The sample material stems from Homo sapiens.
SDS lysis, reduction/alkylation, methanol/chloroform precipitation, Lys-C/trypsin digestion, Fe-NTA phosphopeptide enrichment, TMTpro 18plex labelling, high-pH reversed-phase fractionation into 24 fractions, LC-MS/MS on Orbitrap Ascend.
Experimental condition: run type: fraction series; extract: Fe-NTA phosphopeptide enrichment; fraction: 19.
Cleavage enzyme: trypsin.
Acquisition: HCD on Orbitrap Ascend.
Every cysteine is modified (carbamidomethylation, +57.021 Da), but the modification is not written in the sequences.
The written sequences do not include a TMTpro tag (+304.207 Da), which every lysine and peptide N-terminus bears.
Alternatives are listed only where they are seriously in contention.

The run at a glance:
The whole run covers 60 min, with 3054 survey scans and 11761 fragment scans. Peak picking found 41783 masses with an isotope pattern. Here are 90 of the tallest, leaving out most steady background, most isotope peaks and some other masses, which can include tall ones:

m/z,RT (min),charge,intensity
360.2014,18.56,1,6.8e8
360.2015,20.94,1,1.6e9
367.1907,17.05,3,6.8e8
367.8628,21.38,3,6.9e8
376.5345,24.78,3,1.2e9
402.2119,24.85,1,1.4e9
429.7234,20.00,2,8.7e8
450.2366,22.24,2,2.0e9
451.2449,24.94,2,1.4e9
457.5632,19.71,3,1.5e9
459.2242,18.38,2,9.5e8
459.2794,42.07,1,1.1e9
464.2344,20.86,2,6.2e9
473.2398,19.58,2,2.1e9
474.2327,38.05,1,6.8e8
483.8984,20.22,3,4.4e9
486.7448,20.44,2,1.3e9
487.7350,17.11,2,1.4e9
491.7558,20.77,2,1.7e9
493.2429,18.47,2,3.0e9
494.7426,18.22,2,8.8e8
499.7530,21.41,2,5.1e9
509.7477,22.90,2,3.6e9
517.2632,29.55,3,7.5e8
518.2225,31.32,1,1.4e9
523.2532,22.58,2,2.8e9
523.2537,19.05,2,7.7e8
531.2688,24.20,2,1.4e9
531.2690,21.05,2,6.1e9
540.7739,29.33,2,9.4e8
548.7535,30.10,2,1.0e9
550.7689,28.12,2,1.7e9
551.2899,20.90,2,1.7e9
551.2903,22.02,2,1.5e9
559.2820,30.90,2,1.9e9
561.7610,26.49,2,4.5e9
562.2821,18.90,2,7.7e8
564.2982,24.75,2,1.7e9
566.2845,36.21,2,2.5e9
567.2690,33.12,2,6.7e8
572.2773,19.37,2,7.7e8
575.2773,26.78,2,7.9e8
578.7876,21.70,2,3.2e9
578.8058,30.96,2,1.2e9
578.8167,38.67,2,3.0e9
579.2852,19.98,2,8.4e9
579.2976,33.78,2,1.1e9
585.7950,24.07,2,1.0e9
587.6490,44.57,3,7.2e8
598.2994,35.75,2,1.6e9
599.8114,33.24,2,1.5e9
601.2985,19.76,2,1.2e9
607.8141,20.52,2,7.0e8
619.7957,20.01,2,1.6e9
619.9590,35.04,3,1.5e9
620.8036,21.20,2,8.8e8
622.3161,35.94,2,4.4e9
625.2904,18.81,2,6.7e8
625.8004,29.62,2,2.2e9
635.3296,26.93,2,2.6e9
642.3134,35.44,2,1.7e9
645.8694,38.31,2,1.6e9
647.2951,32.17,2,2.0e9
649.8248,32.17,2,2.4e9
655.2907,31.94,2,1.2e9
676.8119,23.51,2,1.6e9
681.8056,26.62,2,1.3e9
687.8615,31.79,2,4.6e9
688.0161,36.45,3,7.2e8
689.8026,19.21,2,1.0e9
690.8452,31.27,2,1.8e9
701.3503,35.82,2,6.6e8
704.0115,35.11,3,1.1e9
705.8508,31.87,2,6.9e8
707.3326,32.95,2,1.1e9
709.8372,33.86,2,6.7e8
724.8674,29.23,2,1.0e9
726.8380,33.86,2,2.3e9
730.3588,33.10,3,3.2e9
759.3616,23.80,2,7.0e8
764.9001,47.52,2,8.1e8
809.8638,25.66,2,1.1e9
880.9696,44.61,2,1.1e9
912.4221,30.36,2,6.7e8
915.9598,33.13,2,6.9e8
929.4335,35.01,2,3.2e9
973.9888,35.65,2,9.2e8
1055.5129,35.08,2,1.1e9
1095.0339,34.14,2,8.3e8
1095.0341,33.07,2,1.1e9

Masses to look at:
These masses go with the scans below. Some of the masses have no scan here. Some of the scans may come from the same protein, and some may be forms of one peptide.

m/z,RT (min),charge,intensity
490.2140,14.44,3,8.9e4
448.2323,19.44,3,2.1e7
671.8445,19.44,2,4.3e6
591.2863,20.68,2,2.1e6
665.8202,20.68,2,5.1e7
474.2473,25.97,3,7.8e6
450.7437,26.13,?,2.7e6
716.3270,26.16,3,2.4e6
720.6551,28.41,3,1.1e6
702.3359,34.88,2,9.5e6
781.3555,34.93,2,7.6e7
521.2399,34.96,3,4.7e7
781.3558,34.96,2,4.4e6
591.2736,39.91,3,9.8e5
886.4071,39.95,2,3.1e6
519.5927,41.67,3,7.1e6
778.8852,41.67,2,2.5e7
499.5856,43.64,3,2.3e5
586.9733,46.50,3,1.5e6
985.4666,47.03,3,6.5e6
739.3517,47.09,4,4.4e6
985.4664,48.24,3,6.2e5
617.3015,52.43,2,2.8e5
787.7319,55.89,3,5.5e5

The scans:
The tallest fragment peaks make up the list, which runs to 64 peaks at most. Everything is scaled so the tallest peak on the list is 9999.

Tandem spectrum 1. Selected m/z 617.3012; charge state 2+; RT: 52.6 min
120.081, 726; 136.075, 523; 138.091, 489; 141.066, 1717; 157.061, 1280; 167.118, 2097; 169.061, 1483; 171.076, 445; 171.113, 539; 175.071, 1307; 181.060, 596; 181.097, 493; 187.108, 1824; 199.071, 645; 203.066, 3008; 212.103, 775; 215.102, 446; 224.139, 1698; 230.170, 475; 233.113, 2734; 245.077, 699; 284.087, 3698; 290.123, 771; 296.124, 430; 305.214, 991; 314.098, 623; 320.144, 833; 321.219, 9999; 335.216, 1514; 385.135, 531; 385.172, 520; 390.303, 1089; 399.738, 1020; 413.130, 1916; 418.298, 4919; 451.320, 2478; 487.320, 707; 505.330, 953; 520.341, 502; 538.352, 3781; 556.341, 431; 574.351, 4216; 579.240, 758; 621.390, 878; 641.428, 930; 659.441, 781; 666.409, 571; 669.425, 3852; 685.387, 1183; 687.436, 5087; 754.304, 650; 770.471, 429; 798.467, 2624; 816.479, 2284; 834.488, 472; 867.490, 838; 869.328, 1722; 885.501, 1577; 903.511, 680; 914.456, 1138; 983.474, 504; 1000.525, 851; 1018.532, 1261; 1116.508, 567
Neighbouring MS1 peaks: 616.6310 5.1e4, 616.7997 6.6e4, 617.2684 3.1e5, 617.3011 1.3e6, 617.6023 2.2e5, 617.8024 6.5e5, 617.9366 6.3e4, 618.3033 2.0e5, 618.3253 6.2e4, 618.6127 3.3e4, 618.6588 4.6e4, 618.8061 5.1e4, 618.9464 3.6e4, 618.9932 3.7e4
Candidate: LSS[Phospho]IESDV (0.98)
Source protein: Glutamate receptor ionotropic, NMDA 2B (GRIN2B, Q13224)
Fragment annotation: 233.113 y2+ +DV; 320.144 y3+ +S; 418.298 b1+ +L; 505.330 b2+ +S; 914.456 b5+ +S[Phospho]IE; 1116.508 b7+ +SD; 215.102 y2-H2O+; 487.320 b2-H2O+; 574.351 b3-H3PO4+; 687.436 b4-H3PO4+; 816.479 b5-H3PO4+; 903.511 b6-H3PO4+; 983.474 b6-H2O+; 1018.532 b7-H3PO4+; 390.303 a1+; 305.214 whole tag

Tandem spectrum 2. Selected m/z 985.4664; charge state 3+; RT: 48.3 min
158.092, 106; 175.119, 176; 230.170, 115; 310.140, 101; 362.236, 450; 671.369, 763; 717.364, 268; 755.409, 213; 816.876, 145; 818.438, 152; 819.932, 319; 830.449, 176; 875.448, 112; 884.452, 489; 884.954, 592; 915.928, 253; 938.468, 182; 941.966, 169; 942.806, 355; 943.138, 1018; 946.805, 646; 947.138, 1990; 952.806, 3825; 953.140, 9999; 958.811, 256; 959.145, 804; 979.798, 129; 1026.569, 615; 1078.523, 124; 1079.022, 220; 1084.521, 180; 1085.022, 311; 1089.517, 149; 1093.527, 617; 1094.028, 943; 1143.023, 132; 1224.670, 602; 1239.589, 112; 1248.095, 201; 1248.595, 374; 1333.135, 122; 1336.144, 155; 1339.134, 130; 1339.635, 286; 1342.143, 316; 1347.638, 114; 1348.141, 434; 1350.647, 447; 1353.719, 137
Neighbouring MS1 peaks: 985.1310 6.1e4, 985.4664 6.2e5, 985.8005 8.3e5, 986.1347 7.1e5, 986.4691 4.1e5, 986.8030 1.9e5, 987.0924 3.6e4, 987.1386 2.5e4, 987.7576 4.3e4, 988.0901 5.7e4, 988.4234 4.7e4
Candidate: GPPDFSS[Phospho]DEEREPTPVLGSGAAAAGR (0.50) or GPPDFS[Phospho]SDEEREPTPVLGSGAAAAGR (0.50)
Localization is not certain.
Source protein: Lamina-associated polypeptide 2, isoforms beta/gamma (TMPO, P42167)
Fragment annotation, assuming the first: 175.119 y1+ +R; 717.364 y9+; 830.449 y10+ +L; 1026.569 y12+ +PV; 1224.670 y14+ +PT; 1353.719 y15+ +E; 755.409 y16++ +R; 819.932 y17++ +E; 884.452 y18++ +E; 941.966 y19++ +D; 362.236 b1+ +G; 671.369 b4+ +PPD; 818.438 b5+ +F; 158.092 y1-NH3+; 875.448 y18-H2O++; 1093.527 y22-H3PO4++; 1248.095 y25-H3PO4++; 1089.517 b8-H3PO4+; 816.876 b12-H3PO4++; 915.928 b14-H3PO4++; 952.806 precursor-H3PO4+++; 979.798 precursor-NH3+++; 310.140 internal-PPD; 884.954 y18++ 13C; 953.140 precursor-H3PO4+++ 13C; 1094.028 y22-H3PO4++ 13C; 1248.595 y25-H3PO4++ 13C

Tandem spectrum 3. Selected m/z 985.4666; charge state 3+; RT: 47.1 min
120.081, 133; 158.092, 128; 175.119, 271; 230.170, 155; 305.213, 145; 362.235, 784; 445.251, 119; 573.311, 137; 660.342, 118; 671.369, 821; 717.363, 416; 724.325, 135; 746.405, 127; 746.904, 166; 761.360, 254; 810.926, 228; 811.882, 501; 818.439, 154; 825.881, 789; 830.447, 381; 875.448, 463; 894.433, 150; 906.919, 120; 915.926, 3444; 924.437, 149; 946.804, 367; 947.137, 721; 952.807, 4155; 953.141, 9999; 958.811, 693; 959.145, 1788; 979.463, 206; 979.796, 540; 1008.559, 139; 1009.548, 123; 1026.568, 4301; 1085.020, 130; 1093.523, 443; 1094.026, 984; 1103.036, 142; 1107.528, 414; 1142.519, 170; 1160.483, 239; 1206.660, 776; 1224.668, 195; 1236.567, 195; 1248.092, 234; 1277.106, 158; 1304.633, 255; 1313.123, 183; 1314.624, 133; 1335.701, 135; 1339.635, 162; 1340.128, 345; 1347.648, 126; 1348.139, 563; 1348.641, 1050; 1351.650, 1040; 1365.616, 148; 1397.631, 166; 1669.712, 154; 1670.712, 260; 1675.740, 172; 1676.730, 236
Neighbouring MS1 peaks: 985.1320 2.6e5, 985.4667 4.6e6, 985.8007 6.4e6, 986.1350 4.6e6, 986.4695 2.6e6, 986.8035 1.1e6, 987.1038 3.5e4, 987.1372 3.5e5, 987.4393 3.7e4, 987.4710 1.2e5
Candidate: GPPDFSSDEEREPT[Phospho]PVLGSGAAAAGR (0.99)
Source protein: Lamina-associated polypeptide 2, isoforms beta/gamma (TMPO, P42167)
Fragment annotation: 175.119 y1+ +R; 445.251 y5+; 573.311 y7+ +GA; 660.342 y8+ +S; 717.363 y9+ +G; 830.447 y10+ +L; 1026.568 y12+ +PV; 1304.633 y14+ +PT[Phospho]; 924.437 y18++; 1142.519 y22++; 362.235 b1+ +G; 671.369 b4+ +PPD; 818.439 b5+ +F; 1107.528 b8+ +SSD; 1236.567 b9+ +E; 1365.616 b10+ +E; 761.360 b11++ +R; 825.881 b12++ +E; 158.092 y1-NH3+; 1008.559 y12-H2O+; 1009.548 y12-NH3+; 1206.660 y14-H3PO4+; 1335.701 y15-H3PO4+; 746.405 y16-H3PO4++; 810.926 y17-H3PO4++; 875.448 y18-H3PO4++; 1093.523 y22-H3PO4++; 1248.092 y25-H3PO4++; 915.926 b14-H3PO4++; 952.807 precursor-H3PO4+++; 979.463 precursor-H2O+++; 979.796 precursor-NH3+++; 120.081 immonium F; 305.213 whole tag; 746.904 y16-H3PO4++ 13C; 953.141 precursor-H3PO4+++ 13C; 1094.026 y22-H3PO4++ 13C

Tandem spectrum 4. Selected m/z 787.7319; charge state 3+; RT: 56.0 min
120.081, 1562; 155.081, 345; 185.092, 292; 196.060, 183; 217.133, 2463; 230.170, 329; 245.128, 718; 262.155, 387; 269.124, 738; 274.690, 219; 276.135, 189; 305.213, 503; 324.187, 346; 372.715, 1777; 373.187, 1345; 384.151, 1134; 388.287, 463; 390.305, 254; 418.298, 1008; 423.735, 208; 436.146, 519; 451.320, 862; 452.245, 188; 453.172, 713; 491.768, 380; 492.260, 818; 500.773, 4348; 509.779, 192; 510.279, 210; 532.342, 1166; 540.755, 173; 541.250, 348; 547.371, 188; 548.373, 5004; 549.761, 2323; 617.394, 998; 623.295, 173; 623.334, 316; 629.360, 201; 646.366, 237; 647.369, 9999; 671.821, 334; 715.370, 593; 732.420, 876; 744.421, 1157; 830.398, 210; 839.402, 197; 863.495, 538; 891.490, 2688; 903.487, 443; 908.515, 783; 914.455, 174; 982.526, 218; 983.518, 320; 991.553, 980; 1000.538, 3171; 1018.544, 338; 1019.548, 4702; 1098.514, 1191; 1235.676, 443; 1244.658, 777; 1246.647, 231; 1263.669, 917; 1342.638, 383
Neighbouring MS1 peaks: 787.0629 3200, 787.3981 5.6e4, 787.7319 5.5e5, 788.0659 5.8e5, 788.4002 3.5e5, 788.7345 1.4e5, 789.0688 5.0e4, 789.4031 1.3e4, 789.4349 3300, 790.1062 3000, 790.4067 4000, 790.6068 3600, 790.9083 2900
Candidate: LNDPFQPFPGNDS[Phospho]PK (0.99)
Source protein: Epidermal growth factor receptor substrate 15 (EPS15, P42566)
Fragment annotation: 451.320 y1+ +K; 548.373 y2+ +P; 274.690 y2++; 715.370 y3+ +S[Phospho]; 830.398 y4+ +D; 1098.514 y7+ +PGN; 549.761 y7++; 623.295 y8++ +F; 1342.638 y9+ +P; 671.821 y9++; 418.298 b1+ +L; 532.342 b2+ +N; 647.369 b3+ +D; 744.421 b4+ +P; 891.490 b5+ +F; 1019.548 b6+ +Q; 1263.669 b8+ +PF; 617.394 y3-H3PO4+; 732.420 y4-H3PO4+; 423.735 y5-H3PO4++; 903.487 y6-H3PO4+; 452.245 y6-H3PO4++; 1000.538 y7-H3PO4+; 500.773 y7-H3PO4++; 540.755 y7-H2O++; 541.250 y7-NH3++; 1244.658 y9-H3PO4+; 629.360 b3-H2O+; 1246.647 b8-NH3+; 390.305 a1+; 863.495 a5+; 991.553 a6+; 1235.676 a8+; 155.081 internal-PG; 217.133 internal-PF-CO; 245.128 internal-PF; 269.124 internal-PGN; 276.135 internal-FQ; 373.187 internal-PFQ; 384.151 internal-PGND; 120.081 immonium F; 305.213 whole tag

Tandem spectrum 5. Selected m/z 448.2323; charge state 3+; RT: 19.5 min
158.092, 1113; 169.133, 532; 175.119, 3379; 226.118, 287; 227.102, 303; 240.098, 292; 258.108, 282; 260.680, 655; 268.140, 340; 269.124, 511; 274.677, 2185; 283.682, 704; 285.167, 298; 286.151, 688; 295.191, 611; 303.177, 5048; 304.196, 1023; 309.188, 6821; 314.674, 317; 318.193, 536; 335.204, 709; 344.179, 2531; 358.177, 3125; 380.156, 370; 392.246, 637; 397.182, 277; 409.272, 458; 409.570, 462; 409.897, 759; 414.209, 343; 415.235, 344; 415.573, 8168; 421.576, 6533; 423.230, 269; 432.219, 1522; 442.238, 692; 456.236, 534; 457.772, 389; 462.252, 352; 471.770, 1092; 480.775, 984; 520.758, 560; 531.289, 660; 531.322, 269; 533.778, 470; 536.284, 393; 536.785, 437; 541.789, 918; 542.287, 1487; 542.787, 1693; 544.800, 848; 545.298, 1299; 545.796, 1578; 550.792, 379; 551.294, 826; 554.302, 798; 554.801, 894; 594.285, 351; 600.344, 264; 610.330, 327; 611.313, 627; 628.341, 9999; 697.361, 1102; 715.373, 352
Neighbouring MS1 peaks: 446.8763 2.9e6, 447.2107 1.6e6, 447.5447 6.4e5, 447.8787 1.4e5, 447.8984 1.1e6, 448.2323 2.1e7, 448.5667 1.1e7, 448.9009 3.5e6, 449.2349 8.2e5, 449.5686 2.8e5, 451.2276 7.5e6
Candidate: SRS[Phospho]PVEQR (0.99)
Source protein: Isoform 2 of Beta-adducin (ADD2, P35612-2) (or a close relative)
Fragment annotation: 175.119 y1+ +R; 303.177 y2+ +Q; 432.219 y3+ +E; 531.289 y4+ +V; 628.341 y5+ +P; 314.674 y5++; 392.246 b1+ +S; 274.677 b2++ +R; 358.177 b3++ +S[Phospho]; 456.236 b5++ +PV; 520.758 b6++ +E; 158.092 y1-NH3+; 285.167 y2-H2O+; 286.151 y2-NH3+; 414.209 y3-H2O+; 610.330 y5-H2O+; 611.313 y5-NH3+; 697.361 y6-H3PO4+; 531.322 b2-NH3+; 309.188 b3-H3PO4++; 471.770 b6-H3PO4++; 415.573 precursor-H3PO4+++; 240.098 internal-EQ-H2O; 258.108 internal-EQ

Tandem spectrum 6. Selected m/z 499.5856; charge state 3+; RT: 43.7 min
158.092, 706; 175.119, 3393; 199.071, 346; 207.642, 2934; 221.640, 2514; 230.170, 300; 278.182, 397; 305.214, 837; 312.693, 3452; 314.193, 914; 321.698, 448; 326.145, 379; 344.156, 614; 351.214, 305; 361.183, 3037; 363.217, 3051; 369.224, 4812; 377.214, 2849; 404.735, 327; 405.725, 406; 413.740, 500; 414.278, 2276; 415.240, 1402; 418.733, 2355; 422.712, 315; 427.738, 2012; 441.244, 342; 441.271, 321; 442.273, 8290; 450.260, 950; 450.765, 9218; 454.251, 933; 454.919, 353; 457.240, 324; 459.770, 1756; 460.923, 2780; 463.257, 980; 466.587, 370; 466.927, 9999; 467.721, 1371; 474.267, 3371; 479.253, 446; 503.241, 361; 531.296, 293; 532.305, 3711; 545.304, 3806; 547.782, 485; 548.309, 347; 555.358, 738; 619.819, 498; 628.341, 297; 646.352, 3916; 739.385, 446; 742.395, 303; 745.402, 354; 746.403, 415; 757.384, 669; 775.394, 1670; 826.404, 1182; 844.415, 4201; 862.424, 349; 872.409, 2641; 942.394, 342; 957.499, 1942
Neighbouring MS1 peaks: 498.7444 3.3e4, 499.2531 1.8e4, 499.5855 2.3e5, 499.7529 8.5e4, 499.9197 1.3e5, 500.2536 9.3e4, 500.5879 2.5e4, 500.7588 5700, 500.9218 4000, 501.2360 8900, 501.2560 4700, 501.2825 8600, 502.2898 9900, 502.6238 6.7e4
Candidate: HLS[Phospho]ETALGER (0.99)
Source protein: KAT8 regulatory NSL complex subunit 1-like protein (KANSL1L, A0AUZ9)
Fragment annotation: 175.119 y1+ +R; 361.183 y3+ +GE; 474.267 y4+ +L; 545.304 y5+ +A; 646.352 y6+ +T; 775.394 y7+ +E; 942.394 y8+ +S[Phospho]; 442.273 b1+ +H; 221.640 b1++; 555.358 b2+ +L; 278.182 b2++; 158.092 y1-NH3+; 344.156 y3-NH3+; 457.240 y4-NH3+; 628.341 y6-H2O+; 757.384 y7-H2O+; 844.415 y8-H3PO4+; 422.712 y8-H3PO4++; 957.499 y9-H3PO4+; 479.253 y9-H3PO4++; 312.693 b3-H3PO4++; 377.214 b4-H3PO4++; 427.738 b5-H3PO4++; 467.721 b5-H2O++; 463.257 b6-H3PO4++; 503.241 b6-H2O++; 548.309 b8-H3PO4++; 414.278 a1+; 466.927 precursor-H3PO4+++; 305.214 whole tag

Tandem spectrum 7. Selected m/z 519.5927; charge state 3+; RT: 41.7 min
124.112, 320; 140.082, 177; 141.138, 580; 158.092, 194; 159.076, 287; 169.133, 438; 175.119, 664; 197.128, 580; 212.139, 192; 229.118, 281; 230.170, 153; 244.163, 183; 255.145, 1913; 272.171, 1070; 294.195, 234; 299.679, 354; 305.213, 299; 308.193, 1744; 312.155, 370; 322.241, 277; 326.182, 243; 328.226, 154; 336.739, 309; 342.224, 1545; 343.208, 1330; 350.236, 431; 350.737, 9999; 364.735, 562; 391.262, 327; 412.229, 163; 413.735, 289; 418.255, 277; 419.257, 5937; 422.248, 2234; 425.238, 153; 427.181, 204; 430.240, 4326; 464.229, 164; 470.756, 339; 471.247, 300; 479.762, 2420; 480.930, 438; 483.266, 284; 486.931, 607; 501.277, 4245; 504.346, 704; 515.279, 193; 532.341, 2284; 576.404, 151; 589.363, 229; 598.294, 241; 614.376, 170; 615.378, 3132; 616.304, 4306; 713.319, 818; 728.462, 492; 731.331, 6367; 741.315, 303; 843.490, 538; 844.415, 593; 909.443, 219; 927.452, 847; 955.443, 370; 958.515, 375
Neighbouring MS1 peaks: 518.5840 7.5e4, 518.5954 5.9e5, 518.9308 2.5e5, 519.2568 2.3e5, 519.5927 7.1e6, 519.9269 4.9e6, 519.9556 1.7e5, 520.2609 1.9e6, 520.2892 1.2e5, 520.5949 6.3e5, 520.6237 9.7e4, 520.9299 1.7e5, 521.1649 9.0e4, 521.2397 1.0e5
Candidate: NIT[Phospho]LDDASAPR (0.99)
Source protein: Cold shock domain-containing protein E1 (CSDE1, O75534)
Fragment annotation: 175.119 y1+ +R; 272.171 y2+ +P; 343.208 y3+ +A; 430.240 y4+ +S; 501.277 y5+ +A; 616.304 y6+ +D; 731.331 y7+ +D; 844.415 y8+ +L; 419.257 b1+ +N; 532.341 b2+ +I; 158.092 y1-NH3+; 255.145 y2-NH3+; 326.182 y3-NH3+; 412.229 y4-H2O+; 483.266 y5-H2O+; 598.294 y6-H2O+; 713.319 y7-H2O+; 927.452 y9-H3PO4+; 464.229 y9-H3PO4++; 615.378 b3-H3PO4+; 728.462 b4-H3PO4+; 843.490 b5-H3PO4+; 958.515 b6-H3PO4+; 391.262 a1+; 504.346 a2+; 486.931 precursor-H3PO4+++; 159.076 internal-AS; 229.118 internal-LD; 305.213 whole tag

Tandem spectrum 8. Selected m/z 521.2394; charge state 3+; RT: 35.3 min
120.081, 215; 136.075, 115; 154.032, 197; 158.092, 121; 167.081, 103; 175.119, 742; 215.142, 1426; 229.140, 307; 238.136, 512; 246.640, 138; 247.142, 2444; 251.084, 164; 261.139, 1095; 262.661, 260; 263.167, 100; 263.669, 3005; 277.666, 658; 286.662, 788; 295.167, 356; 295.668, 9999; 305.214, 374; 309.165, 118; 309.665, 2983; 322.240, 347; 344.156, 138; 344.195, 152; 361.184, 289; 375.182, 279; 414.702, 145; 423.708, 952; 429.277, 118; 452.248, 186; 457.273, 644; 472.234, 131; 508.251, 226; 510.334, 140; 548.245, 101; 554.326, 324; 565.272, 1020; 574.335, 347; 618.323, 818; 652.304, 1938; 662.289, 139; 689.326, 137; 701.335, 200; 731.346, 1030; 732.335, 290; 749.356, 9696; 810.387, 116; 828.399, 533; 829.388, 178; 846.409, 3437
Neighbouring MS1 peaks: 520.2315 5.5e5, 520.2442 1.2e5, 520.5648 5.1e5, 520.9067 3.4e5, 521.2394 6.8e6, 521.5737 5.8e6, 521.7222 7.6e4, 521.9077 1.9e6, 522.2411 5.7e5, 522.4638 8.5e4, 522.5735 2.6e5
Candidate: M[Oxidation]S[Phospho]PPPSGFGER (0.99)
Source protein: Isoform 2 of Ribonucleoprotein PTB-binding 1 (RAVER1, Q8IY67-2)
Fragment annotation: 175.119 y1+ +R; 361.184 y3+ +GE; 508.251 y4+ +F; 565.272 y5+ +G; 652.304 y6+ +S; 749.356 y7+ +P; 375.182 y7++; 846.409 y8+ +P; 423.708 y8++; 472.234 y9++ +P; 452.248 b1+ +M[Oxidation]; 158.092 y1-NH3+; 344.156 y3-NH3+; 548.245 y5-NH3+; 731.346 y7-H2O+; 732.335 y7-NH3+; 828.399 y8-H2O+; 829.388 y8-NH3+; 414.702 y8-H2O++; 618.323 b3-H3PO4+; 120.081 immonium F; 305.214 whole tag

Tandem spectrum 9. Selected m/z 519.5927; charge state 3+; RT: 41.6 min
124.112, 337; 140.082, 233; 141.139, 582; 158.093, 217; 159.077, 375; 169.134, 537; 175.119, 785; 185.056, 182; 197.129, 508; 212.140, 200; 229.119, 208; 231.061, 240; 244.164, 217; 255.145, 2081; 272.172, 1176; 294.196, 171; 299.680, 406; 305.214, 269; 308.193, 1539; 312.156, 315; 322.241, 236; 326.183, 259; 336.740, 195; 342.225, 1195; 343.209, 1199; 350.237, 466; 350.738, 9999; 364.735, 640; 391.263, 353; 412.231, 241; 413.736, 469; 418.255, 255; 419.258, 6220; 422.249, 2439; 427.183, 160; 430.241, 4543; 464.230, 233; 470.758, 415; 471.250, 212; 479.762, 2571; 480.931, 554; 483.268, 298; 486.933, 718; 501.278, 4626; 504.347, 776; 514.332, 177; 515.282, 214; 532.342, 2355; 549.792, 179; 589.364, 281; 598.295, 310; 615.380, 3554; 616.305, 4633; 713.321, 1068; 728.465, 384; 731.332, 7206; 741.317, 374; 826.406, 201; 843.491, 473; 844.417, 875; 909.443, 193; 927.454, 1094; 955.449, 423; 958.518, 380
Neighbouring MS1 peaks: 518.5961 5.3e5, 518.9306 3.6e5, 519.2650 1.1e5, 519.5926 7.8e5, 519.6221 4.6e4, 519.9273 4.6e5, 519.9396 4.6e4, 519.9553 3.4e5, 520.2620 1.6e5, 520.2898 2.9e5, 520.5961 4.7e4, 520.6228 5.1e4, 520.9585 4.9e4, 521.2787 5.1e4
Same precursor as scan 7 and at about the same time. Recurring here: that scan's y1+, y2+, y3+, y4+, y5+, y6+, y7+ and y8+.
Candidate: NIT[Phospho]LDDASAPR (0.99)
Source protein: Cold shock domain-containing protein E1 (CSDE1, O75534)
Fragment annotation: 175.119 y1+ +R; 272.172 y2+ +P; 343.209 y3+ +A; 430.241 y4+ +S; 501.278 y5+ +A; 616.305 y6+ +D; 731.332 y7+ +D; 844.417 y8+ +L; 419.258 b1+ +N; 532.342 b2+ +I; 158.093 y1-NH3+; 255.145 y2-NH3+; 326.183 y3-NH3+; 412.231 y4-H2O+; 483.268 y5-H2O+; 598.295 y6-H2O+; 713.321 y7-H2O+; 826.406 y8-H2O+; 927.454 y9-H3PO4+; 464.230 y9-H3PO4++; 514.332 b2-H2O+; 615.380 b3-H3PO4+; 728.465 b4-H3PO4+; 843.491 b5-H3PO4+; 958.518 b6-H3PO4+; 391.263 a1+; 504.347 a2+; 486.933 precursor-H3PO4+++; 159.077 internal-AS; 229.119 internal-LD; 231.061 internal-DD; 305.214 whole tag

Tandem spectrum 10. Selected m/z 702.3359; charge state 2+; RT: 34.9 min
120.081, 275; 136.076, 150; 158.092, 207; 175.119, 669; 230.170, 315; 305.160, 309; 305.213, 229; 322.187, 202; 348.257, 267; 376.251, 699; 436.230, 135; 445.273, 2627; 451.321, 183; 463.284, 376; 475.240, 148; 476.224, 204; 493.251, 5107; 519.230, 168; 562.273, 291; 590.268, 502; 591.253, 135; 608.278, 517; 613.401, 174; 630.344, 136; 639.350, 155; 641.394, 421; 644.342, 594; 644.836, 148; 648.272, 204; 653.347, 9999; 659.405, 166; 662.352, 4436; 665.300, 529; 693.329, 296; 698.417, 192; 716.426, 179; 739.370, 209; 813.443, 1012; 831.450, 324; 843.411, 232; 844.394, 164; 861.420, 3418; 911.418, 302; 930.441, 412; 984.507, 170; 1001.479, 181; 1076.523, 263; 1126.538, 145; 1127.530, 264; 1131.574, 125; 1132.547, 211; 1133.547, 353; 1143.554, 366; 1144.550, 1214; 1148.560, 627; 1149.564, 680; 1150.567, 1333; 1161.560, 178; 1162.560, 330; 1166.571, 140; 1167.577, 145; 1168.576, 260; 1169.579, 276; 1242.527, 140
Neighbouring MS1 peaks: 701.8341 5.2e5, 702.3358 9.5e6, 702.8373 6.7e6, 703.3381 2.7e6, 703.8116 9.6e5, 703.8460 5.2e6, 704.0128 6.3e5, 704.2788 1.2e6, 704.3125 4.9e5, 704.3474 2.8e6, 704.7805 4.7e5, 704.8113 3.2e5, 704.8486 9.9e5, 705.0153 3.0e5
Candidate: AS[Phospho]PVGDGNFR (0.99)
Source protein: C2 domain-containing protein 5 (C2CD5, Q86YS7)
Fragment annotation: 175.119 y1+ +R; 322.187 y2+ +F; 436.230 y3+ +N; 493.251 y4+ +G; 608.278 y5+ +D; 665.300 y6+ +G; 861.420 y8+ +PV; 376.251 b1+ +A; 739.370 b4+ +S[Phospho]PV; 911.418 b6+ +GD; 158.092 y1-NH3+; 305.160 y2-NH3+; 475.240 y4-H2O+; 476.224 y4-NH3+; 590.268 y5-H2O+; 591.253 y5-NH3+; 648.272 y6-NH3+; 843.411 y8-H2O+; 844.394 y8-NH3+; 930.441 y9-H3PO4+; 445.273 b2-H3PO4+; 641.394 b4-H3PO4+; 698.417 b5-H3PO4+; 813.443 b6-H3PO4+; 984.507 b8-H3PO4+; 1131.574 b9-H3PO4+; 348.257 a1+; 653.347 precursor-H3PO4++; 693.329 precursor-H2O++; 120.081 immonium F; 305.213 whole tag

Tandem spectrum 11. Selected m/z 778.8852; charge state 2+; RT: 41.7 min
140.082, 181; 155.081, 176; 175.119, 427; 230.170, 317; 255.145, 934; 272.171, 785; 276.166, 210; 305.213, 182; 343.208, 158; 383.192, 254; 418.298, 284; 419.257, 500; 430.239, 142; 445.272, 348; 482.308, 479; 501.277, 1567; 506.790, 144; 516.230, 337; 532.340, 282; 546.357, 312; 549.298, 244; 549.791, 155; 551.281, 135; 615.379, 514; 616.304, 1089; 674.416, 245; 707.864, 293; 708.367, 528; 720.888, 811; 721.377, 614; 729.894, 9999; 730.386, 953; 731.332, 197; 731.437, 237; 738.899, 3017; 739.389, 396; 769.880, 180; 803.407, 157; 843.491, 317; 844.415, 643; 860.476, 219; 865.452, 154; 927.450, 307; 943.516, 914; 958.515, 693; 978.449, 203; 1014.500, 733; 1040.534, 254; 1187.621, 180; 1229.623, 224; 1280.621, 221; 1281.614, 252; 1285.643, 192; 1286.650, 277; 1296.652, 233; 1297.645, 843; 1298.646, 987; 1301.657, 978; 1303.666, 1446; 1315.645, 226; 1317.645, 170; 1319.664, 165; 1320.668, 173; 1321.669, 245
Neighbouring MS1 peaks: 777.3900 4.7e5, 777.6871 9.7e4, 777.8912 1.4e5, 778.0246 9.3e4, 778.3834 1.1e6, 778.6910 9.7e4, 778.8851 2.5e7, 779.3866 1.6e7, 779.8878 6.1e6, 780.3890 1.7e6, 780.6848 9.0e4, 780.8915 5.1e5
The same neutral mass as scan 7, in a different charge state and at about the same time. The peaks in common include that scan's y1+, y2+, y3+, y4+, y5+, y6+, y7+ and y8+.
Candidate: NIT[Phospho]LDDASAPR (0.99)
Source protein: Cold shock domain-containing protein E1 (CSDE1, O75534)
Fragment annotation: 175.119 y1+ +R; 272.171 y2+ +P; 343.208 y3+ +A; 430.239 y4+ +S; 501.277 y5+ +A; 616.304 y6+ +D; 731.332 y7+ +D; 844.415 y8+ +L; 419.257 b1+ +N; 532.340 b2+ +I; 255.145 y2-NH3+; 927.450 y9-H3PO4+; 1040.534 y10-H3PO4+; 615.379 b3-H3PO4+; 843.491 b5-H3PO4+; 958.515 b6-H3PO4+; 1187.621 b9-H3PO4+; 729.894 precursor-H3PO4++; 769.880 precursor-H2O++; 305.213 whole tag

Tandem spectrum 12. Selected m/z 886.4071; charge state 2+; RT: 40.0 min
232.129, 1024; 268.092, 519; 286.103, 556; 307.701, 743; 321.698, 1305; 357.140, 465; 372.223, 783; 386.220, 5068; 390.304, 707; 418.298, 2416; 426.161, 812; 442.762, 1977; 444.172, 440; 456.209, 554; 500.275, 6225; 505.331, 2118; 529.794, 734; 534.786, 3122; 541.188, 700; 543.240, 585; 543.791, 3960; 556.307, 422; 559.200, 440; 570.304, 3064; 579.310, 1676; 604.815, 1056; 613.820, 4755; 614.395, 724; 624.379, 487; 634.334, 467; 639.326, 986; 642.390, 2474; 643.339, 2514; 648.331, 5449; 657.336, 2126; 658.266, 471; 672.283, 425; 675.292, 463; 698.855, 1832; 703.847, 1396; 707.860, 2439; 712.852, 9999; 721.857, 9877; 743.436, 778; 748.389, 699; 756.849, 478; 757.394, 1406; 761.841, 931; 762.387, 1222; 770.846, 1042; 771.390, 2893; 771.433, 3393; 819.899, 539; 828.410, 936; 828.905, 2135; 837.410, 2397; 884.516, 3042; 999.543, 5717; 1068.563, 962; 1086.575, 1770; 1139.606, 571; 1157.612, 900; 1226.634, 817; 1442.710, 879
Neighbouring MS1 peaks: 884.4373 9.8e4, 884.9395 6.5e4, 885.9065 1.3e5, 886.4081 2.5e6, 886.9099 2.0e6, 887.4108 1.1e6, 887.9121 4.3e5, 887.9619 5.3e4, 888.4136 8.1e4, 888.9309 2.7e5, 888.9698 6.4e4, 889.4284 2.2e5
Candidate: ISHELDSAS[Phospho]SEVN (0.90) or ISHELDSASS[Phospho]EVN (0.10)
Localization is not certain.
Source protein: Osteopontin (SPP1, P10451)
Fragment annotation, assuming the first: 232.129 y2+ +VN; 418.298 b1+ +I; 505.331 b2+ +S; 642.390 b3+ +H; 771.433 b4+ +E; 884.516 b5+ +L; 999.543 b6+ +D; 500.275 b6++; 1086.575 b7+ +S; 543.791 b7++; 1157.612 b8+ +A; 579.310 b8++; 770.846 b11++ +S[Phospho]SE; 675.292 y7-H3PO4+; 624.379 b3-H2O+; 1068.563 b7-H2O+; 534.786 b7-H2O++; 1139.606 b8-H2O+; 570.304 b8-H2O++; 1226.634 b9-H3PO4+; 613.820 b9-H3PO4++; 657.336 b10-H3PO4++; 1442.710 b11-H3PO4+; 721.857 b11-H3PO4++; 761.841 b11-H2O++; 771.390 b12-H3PO4++; 390.304 a1+; 614.395 a3+; 743.436 a4+

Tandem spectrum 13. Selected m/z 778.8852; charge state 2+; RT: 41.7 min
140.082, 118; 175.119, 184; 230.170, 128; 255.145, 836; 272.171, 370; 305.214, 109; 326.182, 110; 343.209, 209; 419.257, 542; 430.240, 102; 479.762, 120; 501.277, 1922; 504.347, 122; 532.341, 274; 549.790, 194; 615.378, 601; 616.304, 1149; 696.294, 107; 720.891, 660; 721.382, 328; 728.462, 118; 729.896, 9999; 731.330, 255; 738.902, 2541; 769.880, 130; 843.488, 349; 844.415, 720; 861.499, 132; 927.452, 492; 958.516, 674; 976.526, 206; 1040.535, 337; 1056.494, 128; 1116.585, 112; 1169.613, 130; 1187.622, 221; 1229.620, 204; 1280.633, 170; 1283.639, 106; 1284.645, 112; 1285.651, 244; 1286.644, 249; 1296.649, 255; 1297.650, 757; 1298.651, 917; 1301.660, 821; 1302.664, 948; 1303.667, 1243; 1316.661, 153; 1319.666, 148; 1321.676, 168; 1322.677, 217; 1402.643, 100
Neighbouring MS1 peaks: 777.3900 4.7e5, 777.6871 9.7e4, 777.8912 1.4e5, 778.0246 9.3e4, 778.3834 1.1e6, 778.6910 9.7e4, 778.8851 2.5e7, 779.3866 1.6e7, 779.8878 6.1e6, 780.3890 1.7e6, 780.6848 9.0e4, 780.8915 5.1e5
The same precursor as scan 11 and at about the same time. Recurring here: that scan's y1+, y2+, y3+, y4+, y5+, y6+, y7+ and y8+.
Candidate: NIT[Phospho]LDDASAPR (0.99)
Source protein: Cold shock domain-containing protein E1 (CSDE1, O75534)
Fragment annotation: 175.119 y1+ +R; 272.171 y2+ +P; 343.209 y3+ +A; 430.240 y4+ +S; 501.277 y5+ +A; 616.304 y6+ +D; 731.330 y7+ +D; 844.415 y8+ +L; 419.257 b1+ +N; 532.341 b2+ +I; 1056.494 b6+; 255.145 y2-NH3+; 326.182 y3-NH3+; 927.452 y9-H3PO4+; 1040.535 y10-H3PO4+; 615.378 b3-H3PO4+; 728.462 b4-H3PO4+; 843.488 b5-H3PO4+; 958.516 b6-H3PO4+; 1116.585 b8-H3PO4+; 1187.622 b9-H3PO4+; 504.347 a2+; 729.896 precursor-H3PO4++; 769.880 precursor-H2O++; 305.214 whole tag

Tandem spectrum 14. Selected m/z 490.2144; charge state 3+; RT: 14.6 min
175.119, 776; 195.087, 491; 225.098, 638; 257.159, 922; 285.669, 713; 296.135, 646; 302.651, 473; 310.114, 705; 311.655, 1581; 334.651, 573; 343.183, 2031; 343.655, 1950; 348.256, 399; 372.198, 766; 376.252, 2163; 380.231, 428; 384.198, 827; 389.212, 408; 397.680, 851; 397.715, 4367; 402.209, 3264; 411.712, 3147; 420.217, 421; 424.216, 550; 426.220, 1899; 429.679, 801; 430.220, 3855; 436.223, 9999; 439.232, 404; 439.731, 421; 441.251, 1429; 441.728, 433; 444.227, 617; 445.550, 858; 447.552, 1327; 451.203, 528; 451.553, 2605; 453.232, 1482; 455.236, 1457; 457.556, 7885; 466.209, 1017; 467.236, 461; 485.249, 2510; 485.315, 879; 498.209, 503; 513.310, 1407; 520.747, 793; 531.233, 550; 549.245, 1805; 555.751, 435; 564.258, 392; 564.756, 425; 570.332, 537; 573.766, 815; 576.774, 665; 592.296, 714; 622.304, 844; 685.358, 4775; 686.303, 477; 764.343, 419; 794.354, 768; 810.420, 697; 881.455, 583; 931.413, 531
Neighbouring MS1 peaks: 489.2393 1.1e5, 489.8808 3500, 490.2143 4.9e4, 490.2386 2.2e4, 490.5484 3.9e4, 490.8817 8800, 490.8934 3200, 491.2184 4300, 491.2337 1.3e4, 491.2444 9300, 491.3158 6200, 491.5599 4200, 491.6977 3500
Candidate: AHGDHM[Oxidation]AS[Phospho]SR (0.55) or AHGDHM[Oxidation]ASS[Phospho]R (0.45)
Localization is not certain.
Source protein: Probable ATP-dependent RNA helicase DDX20 (DDX20, Q9UHI6)
Fragment annotation, assuming the first: 175.119 y1+ +R; 376.252 b1+ +A; 513.310 b2+ +H; 257.159 b2++; 570.332 b3+ +G; 285.669 b3++; 685.358 b4+ +D; 343.183 b4++; 411.712 b5++ +H; 520.747 b7++ +M[Oxidation]A; 402.209 y4-H3PO4+; 549.245 y5-H3PO4+; 686.303 y6-H3PO4+; 343.655 y6-H3PO4++; 429.679 y8-H3PO4++; 498.209 y9-H3PO4++; 348.256 a1+; 485.315 a2+; 457.556 precursor-H3PO4+++; 310.114 internal-HGD

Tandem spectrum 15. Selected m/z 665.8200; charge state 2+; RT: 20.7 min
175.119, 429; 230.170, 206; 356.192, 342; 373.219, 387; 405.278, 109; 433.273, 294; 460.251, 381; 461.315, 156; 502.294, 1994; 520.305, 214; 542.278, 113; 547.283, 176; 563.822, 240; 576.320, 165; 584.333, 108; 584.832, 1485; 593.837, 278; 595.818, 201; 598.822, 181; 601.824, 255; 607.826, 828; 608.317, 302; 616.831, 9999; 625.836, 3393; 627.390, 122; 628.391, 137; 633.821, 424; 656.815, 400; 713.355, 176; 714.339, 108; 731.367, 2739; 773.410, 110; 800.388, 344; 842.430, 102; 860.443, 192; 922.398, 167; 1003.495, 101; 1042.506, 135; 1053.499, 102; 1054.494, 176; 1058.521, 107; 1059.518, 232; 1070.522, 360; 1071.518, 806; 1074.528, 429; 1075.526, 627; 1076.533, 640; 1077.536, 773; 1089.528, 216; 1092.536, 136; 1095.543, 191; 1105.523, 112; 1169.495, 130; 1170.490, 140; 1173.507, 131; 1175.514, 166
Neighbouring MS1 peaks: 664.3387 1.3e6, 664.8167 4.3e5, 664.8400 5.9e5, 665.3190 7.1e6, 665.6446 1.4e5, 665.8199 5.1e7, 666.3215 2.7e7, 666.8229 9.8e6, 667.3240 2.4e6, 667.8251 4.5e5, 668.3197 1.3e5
Candidate: QS[Phospho]PSSSPTR (0.99)
Source protein: Choline-phosphate cytidylyltransferase A (PCYT1A, P49585)
Fragment annotation: 175.119 y1+ +R; 373.219 y3+ +PT; 460.251 y4+ +S; 547.283 y5+ +S; 731.367 y7+ +PS; 433.273 b1+ +Q; 356.192 y3-NH3+; 713.355 y7-H2O+; 714.339 y7-NH3+; 800.388 y8-H3PO4+; 502.294 b2-H3PO4+; 773.410 b5-H3PO4+; 860.443 b6-H3PO4+; 405.278 a1+; 616.831 precursor-H3PO4++; 656.815 precursor-H2O++

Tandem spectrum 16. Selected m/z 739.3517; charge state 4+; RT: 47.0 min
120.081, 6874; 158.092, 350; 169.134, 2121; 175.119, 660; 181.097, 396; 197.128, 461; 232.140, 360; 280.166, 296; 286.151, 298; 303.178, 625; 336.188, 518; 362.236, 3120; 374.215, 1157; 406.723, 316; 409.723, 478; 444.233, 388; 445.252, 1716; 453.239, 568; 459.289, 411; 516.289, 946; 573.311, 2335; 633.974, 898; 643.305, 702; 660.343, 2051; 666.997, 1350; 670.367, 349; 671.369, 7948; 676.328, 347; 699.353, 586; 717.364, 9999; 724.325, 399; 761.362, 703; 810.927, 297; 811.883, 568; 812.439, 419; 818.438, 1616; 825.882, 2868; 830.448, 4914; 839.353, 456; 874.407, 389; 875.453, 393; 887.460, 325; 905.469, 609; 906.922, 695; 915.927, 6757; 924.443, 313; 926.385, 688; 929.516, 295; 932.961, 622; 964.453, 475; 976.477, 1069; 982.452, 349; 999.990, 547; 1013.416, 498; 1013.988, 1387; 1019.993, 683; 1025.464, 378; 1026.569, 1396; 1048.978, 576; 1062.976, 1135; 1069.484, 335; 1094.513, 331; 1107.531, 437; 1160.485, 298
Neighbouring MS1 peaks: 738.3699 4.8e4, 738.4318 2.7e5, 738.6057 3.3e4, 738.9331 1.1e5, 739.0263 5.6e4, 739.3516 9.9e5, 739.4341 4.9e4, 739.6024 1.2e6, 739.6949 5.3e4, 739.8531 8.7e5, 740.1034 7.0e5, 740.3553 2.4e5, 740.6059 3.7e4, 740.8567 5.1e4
The same neutral mass as scan 3, at another charge and at about the same time. Shared peaks include that scan's y1+, y5+, y7+, y8+, y9+, y10+, y12+ and y18++.
Candidate: GPPDFSSDEEREPT[Phospho]PVLGSGAAAAGR (0.99)
Source protein: Lamina-associated polypeptide 2, isoforms beta/gamma (TMPO, P42167)
Fragment annotation: 175.119 y1+ +R; 232.140 y2+ +G; 303.178 y3+ +A; 374.215 y4+ +A; 445.252 y5+ +A; 516.289 y6+ +A; 573.311 y7+ +G; 660.343 y8+ +S; 717.364 y9+ +G; 830.448 y10+ +L; 929.516 y11+ +V; 1026.569 y12+ +P; 924.443 y18++; 1025.464 y20++ +SD; 362.236 b1+ +G; 459.289 b2+ +P; 671.369 b4+ +PD; 818.438 b5+ +F; 905.469 b6+ +S; 1107.531 b8+ +SD; 761.362 b11++ +EER; 825.882 b12++ +E; 874.407 b13++ +P; 1062.976 b16++ +T[Phospho]PV; 158.092 y1-NH3+; 286.151 y3-NH3+; 699.353 y9-H2O+; 812.439 y10-H2O+; 406.723 y10-H2O++; 810.927 y17-H3PO4++; 875.453 y18-H3PO4++; 932.961 y19-H3PO4++; 976.477 y20-H3PO4++; 1019.993 y21-H3PO4++; 887.460 b6-H2O+; 915.927 b14-H3PO4++; 964.453 b15-H3PO4++; 1013.988 b16-H3PO4++; 169.134 internal-PV-CO; 197.128 internal-PV; 120.081 immonium F

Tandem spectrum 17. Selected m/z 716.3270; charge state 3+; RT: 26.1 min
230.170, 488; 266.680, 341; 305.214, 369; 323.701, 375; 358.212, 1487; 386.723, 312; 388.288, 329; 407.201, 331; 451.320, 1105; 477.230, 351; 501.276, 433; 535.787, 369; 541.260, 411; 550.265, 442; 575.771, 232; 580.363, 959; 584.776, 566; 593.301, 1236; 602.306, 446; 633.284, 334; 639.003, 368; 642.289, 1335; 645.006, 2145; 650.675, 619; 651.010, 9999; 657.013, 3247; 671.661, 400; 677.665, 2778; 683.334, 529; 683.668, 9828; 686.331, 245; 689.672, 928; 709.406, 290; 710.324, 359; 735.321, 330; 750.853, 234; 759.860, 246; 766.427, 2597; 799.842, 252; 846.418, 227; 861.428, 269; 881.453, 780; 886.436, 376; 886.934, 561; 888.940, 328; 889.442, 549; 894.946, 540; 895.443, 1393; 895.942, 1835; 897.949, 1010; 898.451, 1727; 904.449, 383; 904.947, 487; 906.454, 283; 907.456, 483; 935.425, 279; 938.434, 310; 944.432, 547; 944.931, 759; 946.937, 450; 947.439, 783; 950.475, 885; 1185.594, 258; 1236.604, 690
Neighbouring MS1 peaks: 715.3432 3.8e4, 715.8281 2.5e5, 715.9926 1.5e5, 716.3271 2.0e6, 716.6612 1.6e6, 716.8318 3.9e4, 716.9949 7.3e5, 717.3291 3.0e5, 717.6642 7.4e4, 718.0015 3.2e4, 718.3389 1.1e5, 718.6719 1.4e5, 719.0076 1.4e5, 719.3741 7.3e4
Candidate: ARNS[Phospho]GTQS[Phospho]DGEEK (0.70) or ARNS[Phospho]GT[Phospho]QSDGEEK (0.25)
Localization is not certain.
Source protein: LLGL scribble cell polarity complex component 2 (LLGL2, Q6P1M3)
Fragment annotation, assuming the first: 451.320 y1+ +K; 580.363 y2+ +E; 709.406 y3+ +E; 766.427 y4+ +G; 881.453 y5+ +D; 266.680 b2++ +AR; 323.701 b3++ +N; 407.201 b4++ +S[Phospho]; 550.265 b7++ +GTQ; 950.475 y6-H3PO4+; 1236.604 y9-H3PO4+; 358.212 b4-H3PO4++; 386.723 b5-H3PO4++; 477.230 b6-H2O++; 501.276 b7-H3PO4++; 541.260 b7-H2O++; 584.776 b8-H3PO4++; 642.289 b9-H3PO4++; 735.321 b11-H3PO4++; 799.842 b12-H3PO4++; 683.668 precursor-H3PO4+++; 710.324 precursor-H2O+++; 305.214 whole tag

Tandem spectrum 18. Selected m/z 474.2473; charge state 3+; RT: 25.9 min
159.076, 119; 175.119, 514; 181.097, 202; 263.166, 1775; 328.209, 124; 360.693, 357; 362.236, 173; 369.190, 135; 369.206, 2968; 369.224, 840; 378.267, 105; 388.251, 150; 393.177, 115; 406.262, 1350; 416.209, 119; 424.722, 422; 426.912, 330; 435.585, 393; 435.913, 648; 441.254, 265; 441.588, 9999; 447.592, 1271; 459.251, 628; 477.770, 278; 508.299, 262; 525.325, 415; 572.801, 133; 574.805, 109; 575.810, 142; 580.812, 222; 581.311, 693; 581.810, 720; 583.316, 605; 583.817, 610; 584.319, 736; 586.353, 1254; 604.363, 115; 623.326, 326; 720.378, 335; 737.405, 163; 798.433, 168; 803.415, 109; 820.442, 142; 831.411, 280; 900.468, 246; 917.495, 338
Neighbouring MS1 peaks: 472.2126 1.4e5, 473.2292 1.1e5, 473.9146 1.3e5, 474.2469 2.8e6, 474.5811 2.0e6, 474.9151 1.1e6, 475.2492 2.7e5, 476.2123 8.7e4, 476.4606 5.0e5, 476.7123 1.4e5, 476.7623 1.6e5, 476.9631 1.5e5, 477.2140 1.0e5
Candidate: TPT[Phospho]PDRPPR (0.99)
Source protein: DNA damage-inducible transcript 4 protein (DDIT4, Q9NX09)
Fragment annotation: 175.119 y1+ +R; 369.224 y3+ +PP; 525.325 y4+ +R; 263.166 y4++; 737.405 y6+ +PD; 369.206 y6++; 406.262 b1+ +T; 508.299 y4-NH3+; 623.326 y5-NH3+; 720.378 y6-NH3+; 360.693 y6-NH3++; 820.442 y7-H3PO4+; 917.495 y8-H3PO4+; 459.251 y8-H3PO4++; 586.353 b3-H3PO4+; 798.433 b5-H3PO4+; 477.770 b6-H3PO4++; 378.267 a1+; 441.588 precursor-H3PO4+++; 369.190 internal-PDR

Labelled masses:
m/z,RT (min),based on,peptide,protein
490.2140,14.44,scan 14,AHGDHM[Oxidation]AS[Phospho]SR (site uncertain),DDX20
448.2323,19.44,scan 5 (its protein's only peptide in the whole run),SRS[Phospho]PVEQR,ADD2 (or a close relative) (rests on one peptide)
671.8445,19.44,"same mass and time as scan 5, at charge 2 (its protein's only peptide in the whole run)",SRS[Phospho]PVEQR,ADD2 (or a close relative) (rests on one peptide)
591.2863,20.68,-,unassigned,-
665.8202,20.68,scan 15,QS[Phospho]PSSSPTR,PCYT1A
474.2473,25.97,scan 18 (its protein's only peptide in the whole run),TPT[Phospho]PDRPPR,DDIT4 (rests on one peptide)
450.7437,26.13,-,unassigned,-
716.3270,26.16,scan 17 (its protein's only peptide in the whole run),ARNS[Phospho]GTQS[Phospho]DGEEK (site uncertain),LLGL2 (rests on one peptide)
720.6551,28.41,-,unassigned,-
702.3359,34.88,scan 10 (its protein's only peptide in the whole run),AS[Phospho]PVGDGNFR,C2CD5 (rests on one peptide)
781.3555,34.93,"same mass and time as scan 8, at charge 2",M[Oxidation]S[Phospho]PPPSGFGER,RAVER1
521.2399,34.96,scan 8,M[Oxidation]S[Phospho]PPPSGFGER,RAVER1
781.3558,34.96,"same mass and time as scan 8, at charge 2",M[Oxidation]S[Phospho]PPPSGFGER,RAVER1
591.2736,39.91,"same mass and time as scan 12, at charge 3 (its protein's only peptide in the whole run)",ISHELDSAS[Phospho]SEVN (site uncertain),SPP1 (rests on one peptide)
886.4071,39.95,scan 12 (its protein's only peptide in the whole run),ISHELDSAS[Phospho]SEVN (site uncertain),SPP1 (rests on one peptide)
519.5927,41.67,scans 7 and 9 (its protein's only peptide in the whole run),NIT[Phospho]LDDASAPR,CSDE1 (rests on one peptide)
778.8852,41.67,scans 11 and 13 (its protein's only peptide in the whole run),NIT[Phospho]LDDASAPR,CSDE1 (rests on one peptide)
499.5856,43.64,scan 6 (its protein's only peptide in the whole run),HLS[Phospho]ETALGER,KANSL1L (rests on one peptide)
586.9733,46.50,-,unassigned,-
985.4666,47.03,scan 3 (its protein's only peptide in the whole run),GPPDFSSDEEREPT[Phospho]PVLGSGAAAAGR,TMPO (rests on one peptide)
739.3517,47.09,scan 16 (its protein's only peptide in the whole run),GPPDFSSDEEREPT[Phospho]PVLGSGAAAAGR,TMPO (rests on one peptide)
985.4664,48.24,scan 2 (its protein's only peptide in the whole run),GPPDFSS[Phospho]DEEREPTPVLGSGAAAAGR (site uncertain),TMPO (rests on one peptide)
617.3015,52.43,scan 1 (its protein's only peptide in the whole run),LSS[Phospho]IESDV,GRIN2B (rests on one peptide)
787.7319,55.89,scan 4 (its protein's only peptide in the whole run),LNDPFQPFPGNDS[Phospho]PK,EPS15 (rests on one peptide)